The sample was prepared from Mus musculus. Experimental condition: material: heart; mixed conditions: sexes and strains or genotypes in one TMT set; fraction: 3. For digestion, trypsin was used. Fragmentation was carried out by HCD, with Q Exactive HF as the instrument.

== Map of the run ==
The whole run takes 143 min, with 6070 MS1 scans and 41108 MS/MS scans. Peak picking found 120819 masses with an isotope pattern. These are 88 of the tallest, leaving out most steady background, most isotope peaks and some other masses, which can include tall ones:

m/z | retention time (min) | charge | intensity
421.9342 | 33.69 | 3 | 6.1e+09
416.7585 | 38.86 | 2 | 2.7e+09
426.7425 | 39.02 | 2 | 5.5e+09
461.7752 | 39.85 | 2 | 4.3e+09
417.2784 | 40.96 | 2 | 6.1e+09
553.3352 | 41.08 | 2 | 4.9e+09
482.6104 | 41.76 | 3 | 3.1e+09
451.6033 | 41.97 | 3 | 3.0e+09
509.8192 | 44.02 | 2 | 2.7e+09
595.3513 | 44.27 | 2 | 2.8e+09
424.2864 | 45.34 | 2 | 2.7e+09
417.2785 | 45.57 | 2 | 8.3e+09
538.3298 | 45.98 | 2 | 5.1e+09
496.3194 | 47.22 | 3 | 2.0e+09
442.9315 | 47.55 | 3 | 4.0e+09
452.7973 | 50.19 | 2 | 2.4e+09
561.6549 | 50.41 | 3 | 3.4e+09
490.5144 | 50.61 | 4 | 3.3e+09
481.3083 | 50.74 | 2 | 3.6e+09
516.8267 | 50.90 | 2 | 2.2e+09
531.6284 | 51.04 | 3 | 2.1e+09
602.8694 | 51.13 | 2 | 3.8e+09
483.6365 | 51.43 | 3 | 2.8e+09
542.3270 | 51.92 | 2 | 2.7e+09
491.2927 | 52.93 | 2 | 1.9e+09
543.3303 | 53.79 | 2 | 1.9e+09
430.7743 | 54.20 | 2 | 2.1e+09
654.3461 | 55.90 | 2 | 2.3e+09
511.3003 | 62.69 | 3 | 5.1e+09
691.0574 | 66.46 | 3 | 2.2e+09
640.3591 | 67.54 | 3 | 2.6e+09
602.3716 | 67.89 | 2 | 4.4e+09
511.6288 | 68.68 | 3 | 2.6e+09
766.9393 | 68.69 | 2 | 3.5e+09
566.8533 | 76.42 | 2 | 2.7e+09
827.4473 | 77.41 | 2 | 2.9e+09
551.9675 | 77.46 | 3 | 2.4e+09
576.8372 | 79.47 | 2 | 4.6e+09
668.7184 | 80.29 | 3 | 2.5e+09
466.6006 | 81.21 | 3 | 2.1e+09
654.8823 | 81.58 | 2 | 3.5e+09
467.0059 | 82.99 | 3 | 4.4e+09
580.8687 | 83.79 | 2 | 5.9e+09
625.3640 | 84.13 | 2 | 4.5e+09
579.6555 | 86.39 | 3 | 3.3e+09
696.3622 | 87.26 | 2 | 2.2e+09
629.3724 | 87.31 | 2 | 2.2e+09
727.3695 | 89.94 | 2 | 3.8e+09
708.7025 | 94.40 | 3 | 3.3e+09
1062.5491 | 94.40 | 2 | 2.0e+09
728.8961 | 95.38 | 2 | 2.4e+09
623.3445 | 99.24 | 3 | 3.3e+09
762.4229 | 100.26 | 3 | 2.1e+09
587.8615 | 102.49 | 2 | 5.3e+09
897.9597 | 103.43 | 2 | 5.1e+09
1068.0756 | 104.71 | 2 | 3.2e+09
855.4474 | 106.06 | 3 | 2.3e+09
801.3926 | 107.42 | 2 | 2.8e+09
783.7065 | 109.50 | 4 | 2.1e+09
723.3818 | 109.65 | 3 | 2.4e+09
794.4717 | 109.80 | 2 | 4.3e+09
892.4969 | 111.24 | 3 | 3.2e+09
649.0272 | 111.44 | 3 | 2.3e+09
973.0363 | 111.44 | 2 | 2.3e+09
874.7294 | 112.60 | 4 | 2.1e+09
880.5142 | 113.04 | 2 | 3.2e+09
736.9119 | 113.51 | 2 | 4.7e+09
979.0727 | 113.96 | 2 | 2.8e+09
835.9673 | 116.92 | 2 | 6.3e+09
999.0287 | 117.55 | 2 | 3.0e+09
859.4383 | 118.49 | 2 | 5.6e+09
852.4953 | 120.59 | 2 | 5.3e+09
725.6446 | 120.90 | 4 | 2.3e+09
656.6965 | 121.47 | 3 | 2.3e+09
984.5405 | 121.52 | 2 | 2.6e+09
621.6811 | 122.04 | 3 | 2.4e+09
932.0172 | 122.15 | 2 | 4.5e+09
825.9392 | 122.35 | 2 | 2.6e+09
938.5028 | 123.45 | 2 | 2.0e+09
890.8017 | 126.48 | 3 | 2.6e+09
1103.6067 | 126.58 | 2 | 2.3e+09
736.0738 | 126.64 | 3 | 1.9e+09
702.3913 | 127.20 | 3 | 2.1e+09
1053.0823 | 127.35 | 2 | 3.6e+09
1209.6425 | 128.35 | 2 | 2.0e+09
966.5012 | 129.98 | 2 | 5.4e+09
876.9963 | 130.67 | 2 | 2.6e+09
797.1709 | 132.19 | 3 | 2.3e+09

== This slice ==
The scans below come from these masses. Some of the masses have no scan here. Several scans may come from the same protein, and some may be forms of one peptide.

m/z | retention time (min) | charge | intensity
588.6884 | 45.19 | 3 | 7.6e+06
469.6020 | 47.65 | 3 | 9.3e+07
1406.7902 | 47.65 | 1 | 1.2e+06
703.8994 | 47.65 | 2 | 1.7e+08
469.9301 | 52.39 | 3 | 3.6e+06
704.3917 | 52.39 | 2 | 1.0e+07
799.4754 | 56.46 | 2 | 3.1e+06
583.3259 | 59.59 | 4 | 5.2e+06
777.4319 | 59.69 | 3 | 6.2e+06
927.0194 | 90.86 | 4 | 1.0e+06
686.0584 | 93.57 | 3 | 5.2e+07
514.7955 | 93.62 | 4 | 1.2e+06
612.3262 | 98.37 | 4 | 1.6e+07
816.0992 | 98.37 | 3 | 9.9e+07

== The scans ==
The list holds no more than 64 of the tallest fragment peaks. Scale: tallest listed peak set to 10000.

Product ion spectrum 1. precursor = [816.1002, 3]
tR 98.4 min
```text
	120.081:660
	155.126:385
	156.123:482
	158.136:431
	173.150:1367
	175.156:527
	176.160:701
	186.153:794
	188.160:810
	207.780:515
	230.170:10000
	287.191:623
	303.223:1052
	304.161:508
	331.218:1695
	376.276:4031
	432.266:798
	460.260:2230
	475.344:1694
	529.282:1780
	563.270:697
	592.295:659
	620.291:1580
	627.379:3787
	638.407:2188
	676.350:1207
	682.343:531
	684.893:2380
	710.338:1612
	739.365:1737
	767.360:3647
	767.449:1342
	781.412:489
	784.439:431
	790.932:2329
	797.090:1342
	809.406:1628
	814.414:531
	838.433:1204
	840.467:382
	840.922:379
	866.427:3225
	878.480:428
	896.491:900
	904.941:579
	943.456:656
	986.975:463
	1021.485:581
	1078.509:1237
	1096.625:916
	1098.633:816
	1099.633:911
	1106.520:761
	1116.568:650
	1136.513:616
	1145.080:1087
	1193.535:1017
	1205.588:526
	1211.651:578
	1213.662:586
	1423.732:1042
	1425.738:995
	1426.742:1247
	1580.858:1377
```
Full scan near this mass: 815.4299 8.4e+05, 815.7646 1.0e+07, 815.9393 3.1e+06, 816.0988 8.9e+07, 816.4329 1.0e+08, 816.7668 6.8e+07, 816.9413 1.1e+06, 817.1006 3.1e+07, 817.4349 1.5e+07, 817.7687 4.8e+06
Rank 1: [+229.1629]-TEC[+57.0215]FVPDDK[+229.1629]EEYVK[+229.1629], probability 99%
Annotated peaks: {"cleaved tag": 230.170, "y1": 376.276, "y6++": 627.379, "b4": 767.360, "b5": 866.427, "y7++": 684.893, "y9++": 790.932, "b2": 460.260, "y3": 638.407, "a4": 739.365, "b1": 331.218, "y2": 475.344, "b3": 620.291, "y9": 1580.858, "y4": 767.449, "b7": 1078.509, "a5": 838.433, "a1": 303.223, "b8": 1193.535, "y5": 896.491, "a2": 432.266, "immonium F": 120.081, "a3": 592.295, "internal PDDK[+229.1629]EE": 943.456, "b11++": 904.941, "internal PDDK[+229.1629]E": 814.414, "y5-H2O": 878.480, "y10++": 840.467}

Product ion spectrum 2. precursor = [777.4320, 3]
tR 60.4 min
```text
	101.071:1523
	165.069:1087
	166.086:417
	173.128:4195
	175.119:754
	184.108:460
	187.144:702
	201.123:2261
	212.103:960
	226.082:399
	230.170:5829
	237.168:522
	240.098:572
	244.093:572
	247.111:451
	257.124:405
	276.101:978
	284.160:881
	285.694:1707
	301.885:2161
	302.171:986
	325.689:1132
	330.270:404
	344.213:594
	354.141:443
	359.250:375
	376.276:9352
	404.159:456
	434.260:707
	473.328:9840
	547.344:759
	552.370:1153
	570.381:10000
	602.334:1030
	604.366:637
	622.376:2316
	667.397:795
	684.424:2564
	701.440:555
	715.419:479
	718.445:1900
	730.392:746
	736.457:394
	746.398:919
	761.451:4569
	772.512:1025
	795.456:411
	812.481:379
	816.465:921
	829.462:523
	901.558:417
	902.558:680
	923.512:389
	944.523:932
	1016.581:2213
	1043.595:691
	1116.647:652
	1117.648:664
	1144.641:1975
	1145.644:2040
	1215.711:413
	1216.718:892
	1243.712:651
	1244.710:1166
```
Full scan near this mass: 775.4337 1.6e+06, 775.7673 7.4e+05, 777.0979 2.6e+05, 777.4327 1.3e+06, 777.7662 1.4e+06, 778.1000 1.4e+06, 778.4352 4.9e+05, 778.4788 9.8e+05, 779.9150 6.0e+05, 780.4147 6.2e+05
Rank 1: TVTIK[+229.1629]EDQVM[+15.9949]QQNPPK[+229.1629], probability 99%
Annotated peaks: {"y3": 570.381, "y2": 473.328, "y1": 376.276, "cleaved tag": 230.170, "a2": 173.128, "y4": 684.424, "b2": 201.123, "b7": 1016.581, "b8 M+1": 1145.644, "b8": 1144.641, "y3++": 285.694, "immonium Q": 101.071, "y3-H2O": 552.370, "internal K[+229.1629]ED": 602.334, "b5": 772.512, "b3": 302.171, "internal M[+15.9949]Q": 276.101, "internal NP": 212.103, "b3-H2O": 284.160, "y4-NH3": 667.397, "internal K[+229.1629]EDQ": 730.392, "a8 M+1": 1117.648, "a8": 1116.647, "b9": 1243.712, "internal DQ": 244.093, "internal TIK[+229.1629]E": 701.440, "y2++": 237.168, "internal IK[+229.1629]ED": 715.419, "internal NP-CO": 184.108, "internal M[+15.9949]QQ": 404.159, "internal VM[+15.9949]": 247.111, "b6": 901.558, "a9": 1215.711, "y5-NH3": 795.456, "internal QQ": 257.124, "y6-NH3": 923.512, "y5": 812.481, "y1-NH3": 359.250}

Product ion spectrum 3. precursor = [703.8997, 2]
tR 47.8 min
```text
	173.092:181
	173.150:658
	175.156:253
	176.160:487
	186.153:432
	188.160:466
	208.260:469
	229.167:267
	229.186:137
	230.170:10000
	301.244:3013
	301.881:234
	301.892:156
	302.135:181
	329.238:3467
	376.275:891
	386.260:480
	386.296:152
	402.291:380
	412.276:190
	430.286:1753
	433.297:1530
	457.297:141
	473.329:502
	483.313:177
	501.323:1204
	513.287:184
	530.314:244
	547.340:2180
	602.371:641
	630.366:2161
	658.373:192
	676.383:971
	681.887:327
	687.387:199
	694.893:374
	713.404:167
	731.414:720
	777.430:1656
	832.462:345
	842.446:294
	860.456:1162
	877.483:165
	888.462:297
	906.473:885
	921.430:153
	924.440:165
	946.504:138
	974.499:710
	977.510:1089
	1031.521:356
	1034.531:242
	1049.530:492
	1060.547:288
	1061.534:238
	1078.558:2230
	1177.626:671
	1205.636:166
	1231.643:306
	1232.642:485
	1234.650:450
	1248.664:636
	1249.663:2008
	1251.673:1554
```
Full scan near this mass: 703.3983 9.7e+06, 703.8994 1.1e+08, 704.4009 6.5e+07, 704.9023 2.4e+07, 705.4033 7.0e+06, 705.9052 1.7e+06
Rank 1: [+229.1629]-VTAETENGK[+229.1629], probability 99%
Annotated peaks: {"cleaved tag": 230.170, "b1": 329.238, "a1": 301.244, "y8": 1078.558, "y3": 547.340, "b4": 630.366, "b2": 430.286, "y5": 777.430, "y2": 433.297, "b3": 501.323, "b6": 860.456, "y7": 977.510, "y4": 676.383, "y1": 376.275, "y6": 906.473, "b5": 731.414, "b7": 974.499, "a4": 602.371, "a3": 473.329, "a2": 402.291, "p-H2O++": 694.893, "b8": 1031.521, "a6": 832.462, "y6-H2O": 888.462, "b6-H2O": 842.446, "y8-H2O": 1060.547, "y3-NH3": 530.314, "y8-NH3": 1061.534, "y4-H2O": 658.373, "b2-H2O": 412.276, "internal TAE": 302.135, "internal TA": 173.092, "b3-H2O": 483.313, "b5-H2O": 713.404, "a7": 946.504}

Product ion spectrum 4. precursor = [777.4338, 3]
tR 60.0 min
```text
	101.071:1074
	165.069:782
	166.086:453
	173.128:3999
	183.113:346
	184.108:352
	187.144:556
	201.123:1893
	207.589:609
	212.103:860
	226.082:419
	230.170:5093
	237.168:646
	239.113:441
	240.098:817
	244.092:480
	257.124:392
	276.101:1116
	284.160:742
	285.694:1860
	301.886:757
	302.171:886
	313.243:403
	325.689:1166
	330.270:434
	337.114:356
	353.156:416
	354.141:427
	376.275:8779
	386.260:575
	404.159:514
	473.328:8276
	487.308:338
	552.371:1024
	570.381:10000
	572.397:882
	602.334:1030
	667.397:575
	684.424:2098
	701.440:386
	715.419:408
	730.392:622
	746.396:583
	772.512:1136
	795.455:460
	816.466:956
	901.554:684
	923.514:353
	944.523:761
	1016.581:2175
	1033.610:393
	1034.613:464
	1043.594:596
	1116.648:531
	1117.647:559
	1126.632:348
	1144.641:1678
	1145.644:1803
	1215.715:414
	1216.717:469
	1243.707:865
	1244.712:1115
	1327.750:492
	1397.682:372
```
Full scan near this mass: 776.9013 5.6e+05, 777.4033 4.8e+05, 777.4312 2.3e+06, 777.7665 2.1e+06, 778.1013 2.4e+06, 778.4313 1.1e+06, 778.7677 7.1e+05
The same precursor as scan 2 and at about the same time. The peaks in common include scan 2's b8, b9, y1, y2, y2++, y3, y3++ and y4.
Rank 1: TVTIK[+229.1629]EDQVM[+15.9949]QQNPPK[+229.1629], probability 99%
Annotated peaks: {"y3": 570.381, "y1": 376.275, "y2": 473.328, "cleaved tag": 230.170, "a2": 173.128, "b7": 1016.581, "y4": 684.424, "b2": 201.123, "y3++": 285.694, "b8 M+1": 1145.644, "b8": 1144.641, "b5": 772.512, "internal M[+15.9949]Q": 276.101, "b9 M+1": 1244.712, "immonium Q": 101.071, "internal K[+229.1629]ED": 602.334, "y3-H2O": 552.371, "b3": 302.171, "internal TIK[+229.1629]": 572.397, "b9": 1243.707, "internal NP": 212.103, "b3-H2O": 284.160, "b6": 901.554, "y2++": 237.168, "internal K[+229.1629]EDQ": 730.392, "y4-NH3": 667.397, "a8 M+1": 1117.647, "a8": 1116.648, "internal M[+15.9949]QQ": 404.159, "internal DQ": 244.092, "a9 M+1": 1216.717, "y5-NH3": 795.455, "a9": 1215.715, "internal IK[+229.1629]ED": 715.419, "internal QQ": 257.124, "internal TIK[+229.1629]E": 701.440, "y6-NH3": 923.514, "internal NP-CO": 184.108, "b8-H2O": 1126.632, "b2-H2O": 183.113, "internal K[+229.1629]E": 487.308}

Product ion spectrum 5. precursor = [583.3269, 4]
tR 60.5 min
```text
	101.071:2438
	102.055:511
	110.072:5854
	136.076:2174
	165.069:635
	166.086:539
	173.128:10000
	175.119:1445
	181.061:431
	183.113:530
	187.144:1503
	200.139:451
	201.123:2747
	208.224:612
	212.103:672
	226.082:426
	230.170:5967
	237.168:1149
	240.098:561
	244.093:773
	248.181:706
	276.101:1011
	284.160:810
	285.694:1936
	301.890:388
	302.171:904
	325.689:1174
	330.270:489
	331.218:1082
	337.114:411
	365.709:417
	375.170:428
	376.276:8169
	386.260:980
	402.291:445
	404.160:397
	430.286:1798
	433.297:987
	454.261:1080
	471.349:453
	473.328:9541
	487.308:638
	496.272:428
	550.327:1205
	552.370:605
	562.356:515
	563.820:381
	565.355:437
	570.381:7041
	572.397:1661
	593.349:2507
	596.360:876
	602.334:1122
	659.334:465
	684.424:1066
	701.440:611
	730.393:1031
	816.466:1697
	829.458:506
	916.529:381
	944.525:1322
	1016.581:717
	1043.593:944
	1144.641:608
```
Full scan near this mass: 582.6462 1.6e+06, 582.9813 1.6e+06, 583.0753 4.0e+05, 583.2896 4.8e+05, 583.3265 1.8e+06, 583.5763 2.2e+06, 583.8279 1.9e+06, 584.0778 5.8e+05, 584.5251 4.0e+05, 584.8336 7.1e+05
Same neutral mass as scan 4, at another charge. Recurring here: scan 4's b7, b8, y1, y2, y2++, y3, y3++ and y4.
Rank 1: TVTIK[+229.1629]EDQVM[+15.9949]QQNPPK[+229.1629], probability 99%
Annotated peaks: {"a2": 173.128, "y2": 473.328, "y1": 376.276, "y3": 570.381, "cleaved tag": 230.170, "b2": 201.123, "immonium Q": 101.071, "y3++": 285.694, "internal TIK[+229.1629]": 572.397, "y2++": 237.168, "internal K[+229.1629]ED": 602.334, "y4": 684.424, "internal K[+229.1629]EDQ": 730.393, "internal M[+15.9949]Q": 276.101, "b3": 302.171, "b3-H2O": 284.160, "internal DQ": 244.093, "b7": 1016.581, "internal NP": 212.103, "internal K[+229.1629]E": 487.308, "internal TIK[+229.1629]E": 701.440, "b8": 1144.641, "y3-H2O": 552.370, "b2-H2O": 183.113, "immonium E": 102.055, "internal IK[+229.1629]": 471.349, "internal QVM[+15.9949]": 375.170, "internal M[+15.9949]QQ": 404.160, "b8-H2O++": 563.820}

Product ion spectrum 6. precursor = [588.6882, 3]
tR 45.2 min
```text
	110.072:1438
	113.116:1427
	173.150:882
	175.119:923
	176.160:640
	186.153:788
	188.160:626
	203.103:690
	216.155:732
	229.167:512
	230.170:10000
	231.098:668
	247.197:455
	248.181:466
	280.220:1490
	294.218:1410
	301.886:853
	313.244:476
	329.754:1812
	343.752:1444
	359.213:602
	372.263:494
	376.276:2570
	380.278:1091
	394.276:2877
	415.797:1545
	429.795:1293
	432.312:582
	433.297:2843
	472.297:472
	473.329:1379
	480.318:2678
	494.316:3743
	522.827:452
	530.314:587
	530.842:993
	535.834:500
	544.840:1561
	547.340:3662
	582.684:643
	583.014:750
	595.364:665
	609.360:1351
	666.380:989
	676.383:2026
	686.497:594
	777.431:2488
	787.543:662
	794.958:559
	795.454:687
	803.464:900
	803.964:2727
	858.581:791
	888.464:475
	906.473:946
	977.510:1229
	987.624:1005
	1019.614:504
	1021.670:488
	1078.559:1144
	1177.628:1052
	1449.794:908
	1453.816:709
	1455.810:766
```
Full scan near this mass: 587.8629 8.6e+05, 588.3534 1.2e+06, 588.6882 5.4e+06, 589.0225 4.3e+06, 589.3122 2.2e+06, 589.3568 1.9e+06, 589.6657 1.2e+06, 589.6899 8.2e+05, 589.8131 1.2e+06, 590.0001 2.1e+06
Compared with scan 3, the neutral mass is about 357.26 Da heavier. The peaks in common include that scan's y1, y2, y3, y4, y5, y6, y7 and y8. Shifted by that mass: scan 3's b1 to 686.497 (b2 here), b2 to 787.543 (b3 here), b3 to 858.581 (b4 here), b4 to 987.624 (b5 here).
Rank 1: [+229.1629]-K[+229.1629]VTAETENGK[+229.1629], probability 99%
Annotated peaks: {"cleaved tag": 230.170, "b5++": 494.316, "y3": 547.340, "b3++": 394.276, "y2": 433.297, "y1": 376.276, "y5": 777.431, "y4": 676.383, "b6++": 544.840, "b2++": 343.752, "b1++": 294.218, "b7++": 609.360, "b4++": 429.795, "y7": 977.510, "y8": 1078.559, "y9": 1177.628, "b5": 987.624, "b8++": 666.380, "y6": 906.473, "b4": 858.581, "p-NH3+++": 583.014, "internal ET-CO": 203.103, "internal ET": 231.098, "b3": 787.543, "p-H2O+++": 582.684, "b2": 686.497, "y3-NH3": 530.314, "b6-H2O++": 535.834, "y6-H2O": 888.464}

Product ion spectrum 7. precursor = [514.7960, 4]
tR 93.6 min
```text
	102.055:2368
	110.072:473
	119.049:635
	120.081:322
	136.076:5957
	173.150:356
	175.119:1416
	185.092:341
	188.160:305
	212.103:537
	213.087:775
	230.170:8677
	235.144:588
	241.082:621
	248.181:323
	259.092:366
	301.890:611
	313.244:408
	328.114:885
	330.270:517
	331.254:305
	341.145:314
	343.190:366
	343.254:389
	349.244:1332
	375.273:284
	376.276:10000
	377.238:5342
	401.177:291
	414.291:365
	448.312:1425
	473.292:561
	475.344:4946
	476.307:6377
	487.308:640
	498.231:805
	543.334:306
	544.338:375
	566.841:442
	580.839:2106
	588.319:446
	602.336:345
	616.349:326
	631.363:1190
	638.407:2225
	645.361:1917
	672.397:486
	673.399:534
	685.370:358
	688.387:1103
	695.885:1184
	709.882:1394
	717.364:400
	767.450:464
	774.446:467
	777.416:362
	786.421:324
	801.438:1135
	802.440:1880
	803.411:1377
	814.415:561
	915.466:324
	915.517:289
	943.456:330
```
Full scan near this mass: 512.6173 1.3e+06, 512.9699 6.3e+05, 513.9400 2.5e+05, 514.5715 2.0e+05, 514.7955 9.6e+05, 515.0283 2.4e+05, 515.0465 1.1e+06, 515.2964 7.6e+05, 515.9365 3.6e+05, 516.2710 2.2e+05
Relative to scan 1, this peptide measures about 390.12 Da lighter. Shared peaks include scan 1's y1, y2, y3 and y4. Shifted by that mass, divided by the ion's charge: that scan's b4 to 377.238 (b1 here), b5 to 476.307 (b2 here), b7 to 688.387 (b4 here), b8 to 803.411 (b5 here), b11++ to 709.882 (b8++ here).
Rank 1: [+229.1629]-FVPDDK[+229.1629]EEYVK[+229.1629], probability 99%
Annotated peaks: {"y1": 376.276, "cleaved tag": 230.170, "b2": 476.307, "immonium Y": 136.076, "b1": 377.238, "y2": 475.344, "immonium E": 102.055, "y3": 638.407, "b6++": 580.839, "b7++": 645.361, "a2": 448.312, "b8++": 709.882, "b5": 803.411, "a1": 349.244, "b4": 688.387, "internal PDD": 328.114, "internal PD": 213.087, "internal K[+229.1629]E": 487.308, "internal EE-H2O": 241.082, "internal PDDK[+229.1629]E": 814.415, "internal DK[+229.1629]": 473.292, "y4": 767.450, "internal DDK[+229.1629]": 588.319, "internal DDK[+229.1629]E": 717.364, "internal EE": 259.092, "internal PDDK[+229.1629]": 685.370, "internal DK[+229.1629]E": 602.336, "internal PD-CO": 185.092, "internal PDDK[+229.1629]EE": 943.456, "internal K[+229.1629]EE": 616.349, "immonium F": 120.081}

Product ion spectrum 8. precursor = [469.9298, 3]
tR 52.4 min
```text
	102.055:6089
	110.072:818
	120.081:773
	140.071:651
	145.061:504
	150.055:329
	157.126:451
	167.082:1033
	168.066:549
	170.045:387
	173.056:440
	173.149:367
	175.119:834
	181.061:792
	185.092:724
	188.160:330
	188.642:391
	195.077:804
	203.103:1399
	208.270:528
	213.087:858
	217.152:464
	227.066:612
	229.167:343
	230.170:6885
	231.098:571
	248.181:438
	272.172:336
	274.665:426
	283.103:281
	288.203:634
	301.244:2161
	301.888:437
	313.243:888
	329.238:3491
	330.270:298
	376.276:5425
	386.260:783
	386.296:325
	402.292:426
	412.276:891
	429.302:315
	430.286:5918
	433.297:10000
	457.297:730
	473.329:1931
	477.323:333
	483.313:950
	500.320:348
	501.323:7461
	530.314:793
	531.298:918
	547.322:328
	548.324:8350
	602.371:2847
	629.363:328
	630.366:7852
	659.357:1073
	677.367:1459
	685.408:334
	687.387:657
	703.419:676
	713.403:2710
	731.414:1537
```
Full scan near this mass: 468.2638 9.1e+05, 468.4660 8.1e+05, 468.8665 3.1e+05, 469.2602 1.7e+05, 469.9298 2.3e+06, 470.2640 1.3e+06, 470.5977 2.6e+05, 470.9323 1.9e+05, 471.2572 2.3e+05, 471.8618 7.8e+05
Relative to scan 3, this peptide measures about 0.98 Da heavier. Shared peaks include scan 3's b1, b2, b3, b4, b5, y1 and y2. Shifted by that mass: that scan's y3 to 548.324, y4 to 677.367.
Rank 1: [+229.1629]-VTAETEN[+0.9840]GK[+229.1629], probability 99%
Annotated peaks: {"y2": 433.297, "y3": 548.324, "b4": 630.366, "b3": 501.323, "cleaved tag": 230.170, "immonium E": 102.055, "b2": 430.286, "y1": 376.276, "b1": 329.238, "a4": 602.371, "b5-H2O": 713.403, "a1": 301.244, "a3": 473.329, "b5": 731.414, "y4": 677.367, "internal ET-CO": 203.103, "y4-H2O": 659.357, "b3-H2O": 483.313, "y3-NH3": 531.298, "b2-H2O": 412.276, "internal ET-H2O": 213.087, "y3-H2O": 530.314, "a5": 703.419, "internal ET": 231.098, "internal N[+0.9840]G-CO": 145.061, "y2++": 217.152, "internal N[+0.9840]G": 173.056, "y3++": 274.665, "a2": 402.292, "y1++": 188.642}

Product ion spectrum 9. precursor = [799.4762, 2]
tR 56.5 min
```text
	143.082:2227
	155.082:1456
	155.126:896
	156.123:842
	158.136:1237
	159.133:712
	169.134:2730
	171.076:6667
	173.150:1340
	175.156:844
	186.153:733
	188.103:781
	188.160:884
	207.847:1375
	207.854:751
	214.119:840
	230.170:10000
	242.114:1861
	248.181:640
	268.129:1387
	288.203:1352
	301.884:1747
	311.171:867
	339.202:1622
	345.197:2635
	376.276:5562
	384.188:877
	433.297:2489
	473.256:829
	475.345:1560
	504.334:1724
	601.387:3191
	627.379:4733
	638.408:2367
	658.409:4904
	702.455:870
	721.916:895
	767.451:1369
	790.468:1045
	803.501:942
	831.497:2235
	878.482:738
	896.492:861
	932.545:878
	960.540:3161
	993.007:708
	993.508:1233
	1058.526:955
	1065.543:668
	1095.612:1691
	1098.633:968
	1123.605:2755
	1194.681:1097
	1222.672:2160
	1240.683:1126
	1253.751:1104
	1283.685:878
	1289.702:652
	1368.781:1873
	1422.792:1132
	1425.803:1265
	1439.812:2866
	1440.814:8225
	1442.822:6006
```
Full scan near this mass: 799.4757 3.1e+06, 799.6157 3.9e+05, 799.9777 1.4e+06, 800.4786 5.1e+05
Compared with scan 7, this peptide measures about 458.22 Da lighter. Recurring here: scan 7's y1, y2, y3 and y4. Shifted by that mass: scan 7's b5 to 345.197 (b1 here).
Rank 1: [+229.1629]-DK[+229.1629]EEYVK[+229.1629], probability 99%
Annotated peaks: {"cleaved tag": 230.170, "y1": 376.276, "y6++": 627.379, "b4": 960.540, "b5": 1123.605, "b1": 345.197, "y3": 638.408, "b3": 831.497, "b6": 1222.672, "a5": 1095.612, "y2": 475.345, "y4": 767.451, "y6": 1253.751, "a6": 1194.681, "p-H2O++": 790.468, "a3": 803.501, "a4": 932.545, "b2": 702.455, "y5": 896.492, "y5-H2O": 878.482}

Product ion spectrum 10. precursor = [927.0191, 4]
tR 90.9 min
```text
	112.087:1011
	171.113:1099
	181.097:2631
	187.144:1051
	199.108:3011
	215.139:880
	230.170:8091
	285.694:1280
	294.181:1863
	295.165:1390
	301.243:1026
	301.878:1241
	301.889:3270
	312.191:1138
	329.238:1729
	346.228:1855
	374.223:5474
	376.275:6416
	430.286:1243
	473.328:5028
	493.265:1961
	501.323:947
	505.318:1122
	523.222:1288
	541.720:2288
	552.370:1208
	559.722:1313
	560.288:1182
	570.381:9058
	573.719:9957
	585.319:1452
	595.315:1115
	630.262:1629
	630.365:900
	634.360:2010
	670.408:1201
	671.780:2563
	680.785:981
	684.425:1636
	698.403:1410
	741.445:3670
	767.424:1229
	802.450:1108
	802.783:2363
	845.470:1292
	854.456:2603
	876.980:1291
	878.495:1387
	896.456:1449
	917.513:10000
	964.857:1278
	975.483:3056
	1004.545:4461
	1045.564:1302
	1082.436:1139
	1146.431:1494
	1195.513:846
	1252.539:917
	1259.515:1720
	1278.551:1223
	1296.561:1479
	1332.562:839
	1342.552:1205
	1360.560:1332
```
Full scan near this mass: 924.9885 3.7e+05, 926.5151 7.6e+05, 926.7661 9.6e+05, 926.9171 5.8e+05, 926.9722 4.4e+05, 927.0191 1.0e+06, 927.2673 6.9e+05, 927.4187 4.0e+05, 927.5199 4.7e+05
Rank 1: [+229.1629]-VTAETEN[+0.9840]GK[+229.1629]TVTIK[+229.1629]EDQVMQQNPPK[+229.1629] via the M+2 peak, probability 85%
Annotated peaks: {"y3": 570.381, "cleaved tag": 230.170, "y1": 376.275, "y2": 473.328, "b7": 975.483, "b16+++ M+1": 802.783, "b1": 329.238, "y4": 684.425, "y3++": 285.694, "b2": 430.286, "y3-H2O": 552.370, "b16+++": 802.450, "a1": 301.243, "b3": 501.323, "b4": 630.365}

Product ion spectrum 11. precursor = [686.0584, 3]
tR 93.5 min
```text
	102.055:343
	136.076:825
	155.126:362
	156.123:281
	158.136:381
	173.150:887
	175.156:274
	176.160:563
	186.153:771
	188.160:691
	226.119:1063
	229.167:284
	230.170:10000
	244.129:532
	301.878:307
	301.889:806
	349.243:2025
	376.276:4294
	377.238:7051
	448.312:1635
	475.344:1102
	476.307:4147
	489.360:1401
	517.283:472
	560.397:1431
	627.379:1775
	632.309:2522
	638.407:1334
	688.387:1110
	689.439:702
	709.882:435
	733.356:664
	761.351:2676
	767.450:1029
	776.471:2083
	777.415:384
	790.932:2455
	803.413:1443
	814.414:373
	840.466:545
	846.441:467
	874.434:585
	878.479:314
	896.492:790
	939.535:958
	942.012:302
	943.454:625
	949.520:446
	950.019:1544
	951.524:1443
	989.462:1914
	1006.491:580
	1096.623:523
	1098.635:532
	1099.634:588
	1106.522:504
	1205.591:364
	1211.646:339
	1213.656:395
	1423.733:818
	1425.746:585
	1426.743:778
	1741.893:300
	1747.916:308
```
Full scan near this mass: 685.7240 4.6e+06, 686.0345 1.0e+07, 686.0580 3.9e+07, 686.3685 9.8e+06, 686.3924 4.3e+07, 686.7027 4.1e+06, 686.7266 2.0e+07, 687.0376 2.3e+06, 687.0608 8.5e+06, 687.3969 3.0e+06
The same neutral mass as scan 7, at another charge and at about the same time. Shared peaks include that scan's b2, b4, b5, b8++, y1, y2, y3 and y4.
Rank 1: [+229.1629]-FVPDDK[+229.1629]EEYVK[+229.1629], probability 99%
Annotated peaks: {"cleaved tag": 230.170, "b1": 377.238, "y1": 376.276, "b2": 476.307, "y9++": 790.932, "a1": 349.243, "y6++": 627.379, "a2": 448.312, "b5": 803.413, "y3": 638.407, "b4": 688.387, "y2": 475.344, "y4": 767.450, "immonium Y": 136.076, "y5": 896.492, "internal PDDK[+229.1629]EE": 943.454, "y10++": 840.466, "b8++": 709.882, "internal PDDK[+229.1629]E": 814.414, "immonium E": 102.055, "y5-H2O": 878.479}

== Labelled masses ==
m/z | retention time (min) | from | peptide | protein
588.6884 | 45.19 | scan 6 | [+229.1629]-K[+229.1629]VTAETENGK[+229.1629] | Myh6 (or a close relative)
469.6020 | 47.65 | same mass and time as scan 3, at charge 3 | [+229.1629]-VTAETENGK[+229.1629] | Myh6 (or a close relative)
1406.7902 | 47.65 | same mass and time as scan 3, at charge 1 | [+229.1629]-VTAETENGK[+229.1629] | Myh6 (or a close relative)
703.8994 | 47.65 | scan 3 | [+229.1629]-VTAETENGK[+229.1629] | Myh6 (or a close relative)
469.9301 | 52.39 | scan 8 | [+229.1629]-VTAETEN[+0.9840]GK[+229.1629] | Myh6 (or a close relative)
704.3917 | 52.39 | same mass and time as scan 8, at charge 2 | [+229.1629]-VTAETEN[+0.9840]GK[+229.1629] | Myh6 (or a close relative)
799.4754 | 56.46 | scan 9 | [+229.1629]-DK[+229.1629]EEYVK[+229.1629] | Myh6
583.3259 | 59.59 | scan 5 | TVTIK[+229.1629]EDQVM[+15.9949]QQNPPK[+229.1629] | Myh6
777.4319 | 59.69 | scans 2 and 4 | TVTIK[+229.1629]EDQVM[+15.9949]QQNPPK[+229.1629] | Myh6
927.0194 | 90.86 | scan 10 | [+229.1629]-VTAETEN[+0.9840]GK[+229.1629]TVTIK[+229.1629]EDQVMQQNPPK[+229.1629] via the M+2 peak | Myh6
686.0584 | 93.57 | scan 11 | [+229.1629]-FVPDDK[+229.1629]EEYVK[+229.1629] | Myh6
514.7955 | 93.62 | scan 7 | [+229.1629]-FVPDDK[+229.1629]EEYVK[+229.1629] | Myh6
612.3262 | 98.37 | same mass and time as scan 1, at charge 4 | [+229.1629]-TEC[+57.0215]FVPDDK[+229.1629]EEYVK[+229.1629] | Myh6
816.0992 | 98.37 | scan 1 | [+229.1629]-TEC[+57.0215]FVPDDK[+229.1629]EEYVK[+229.1629] | Myh6

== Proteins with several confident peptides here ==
- Scans 1, 2, 3, 4, 5, 6, 7, 8, 9, 10 and 11: 7 peptides of Myosin-6 (Myh6, Q02566). These scans cover residues 35-48 and 58-83 of its 1938 residues. 2 of the peptides could also come from a close relative.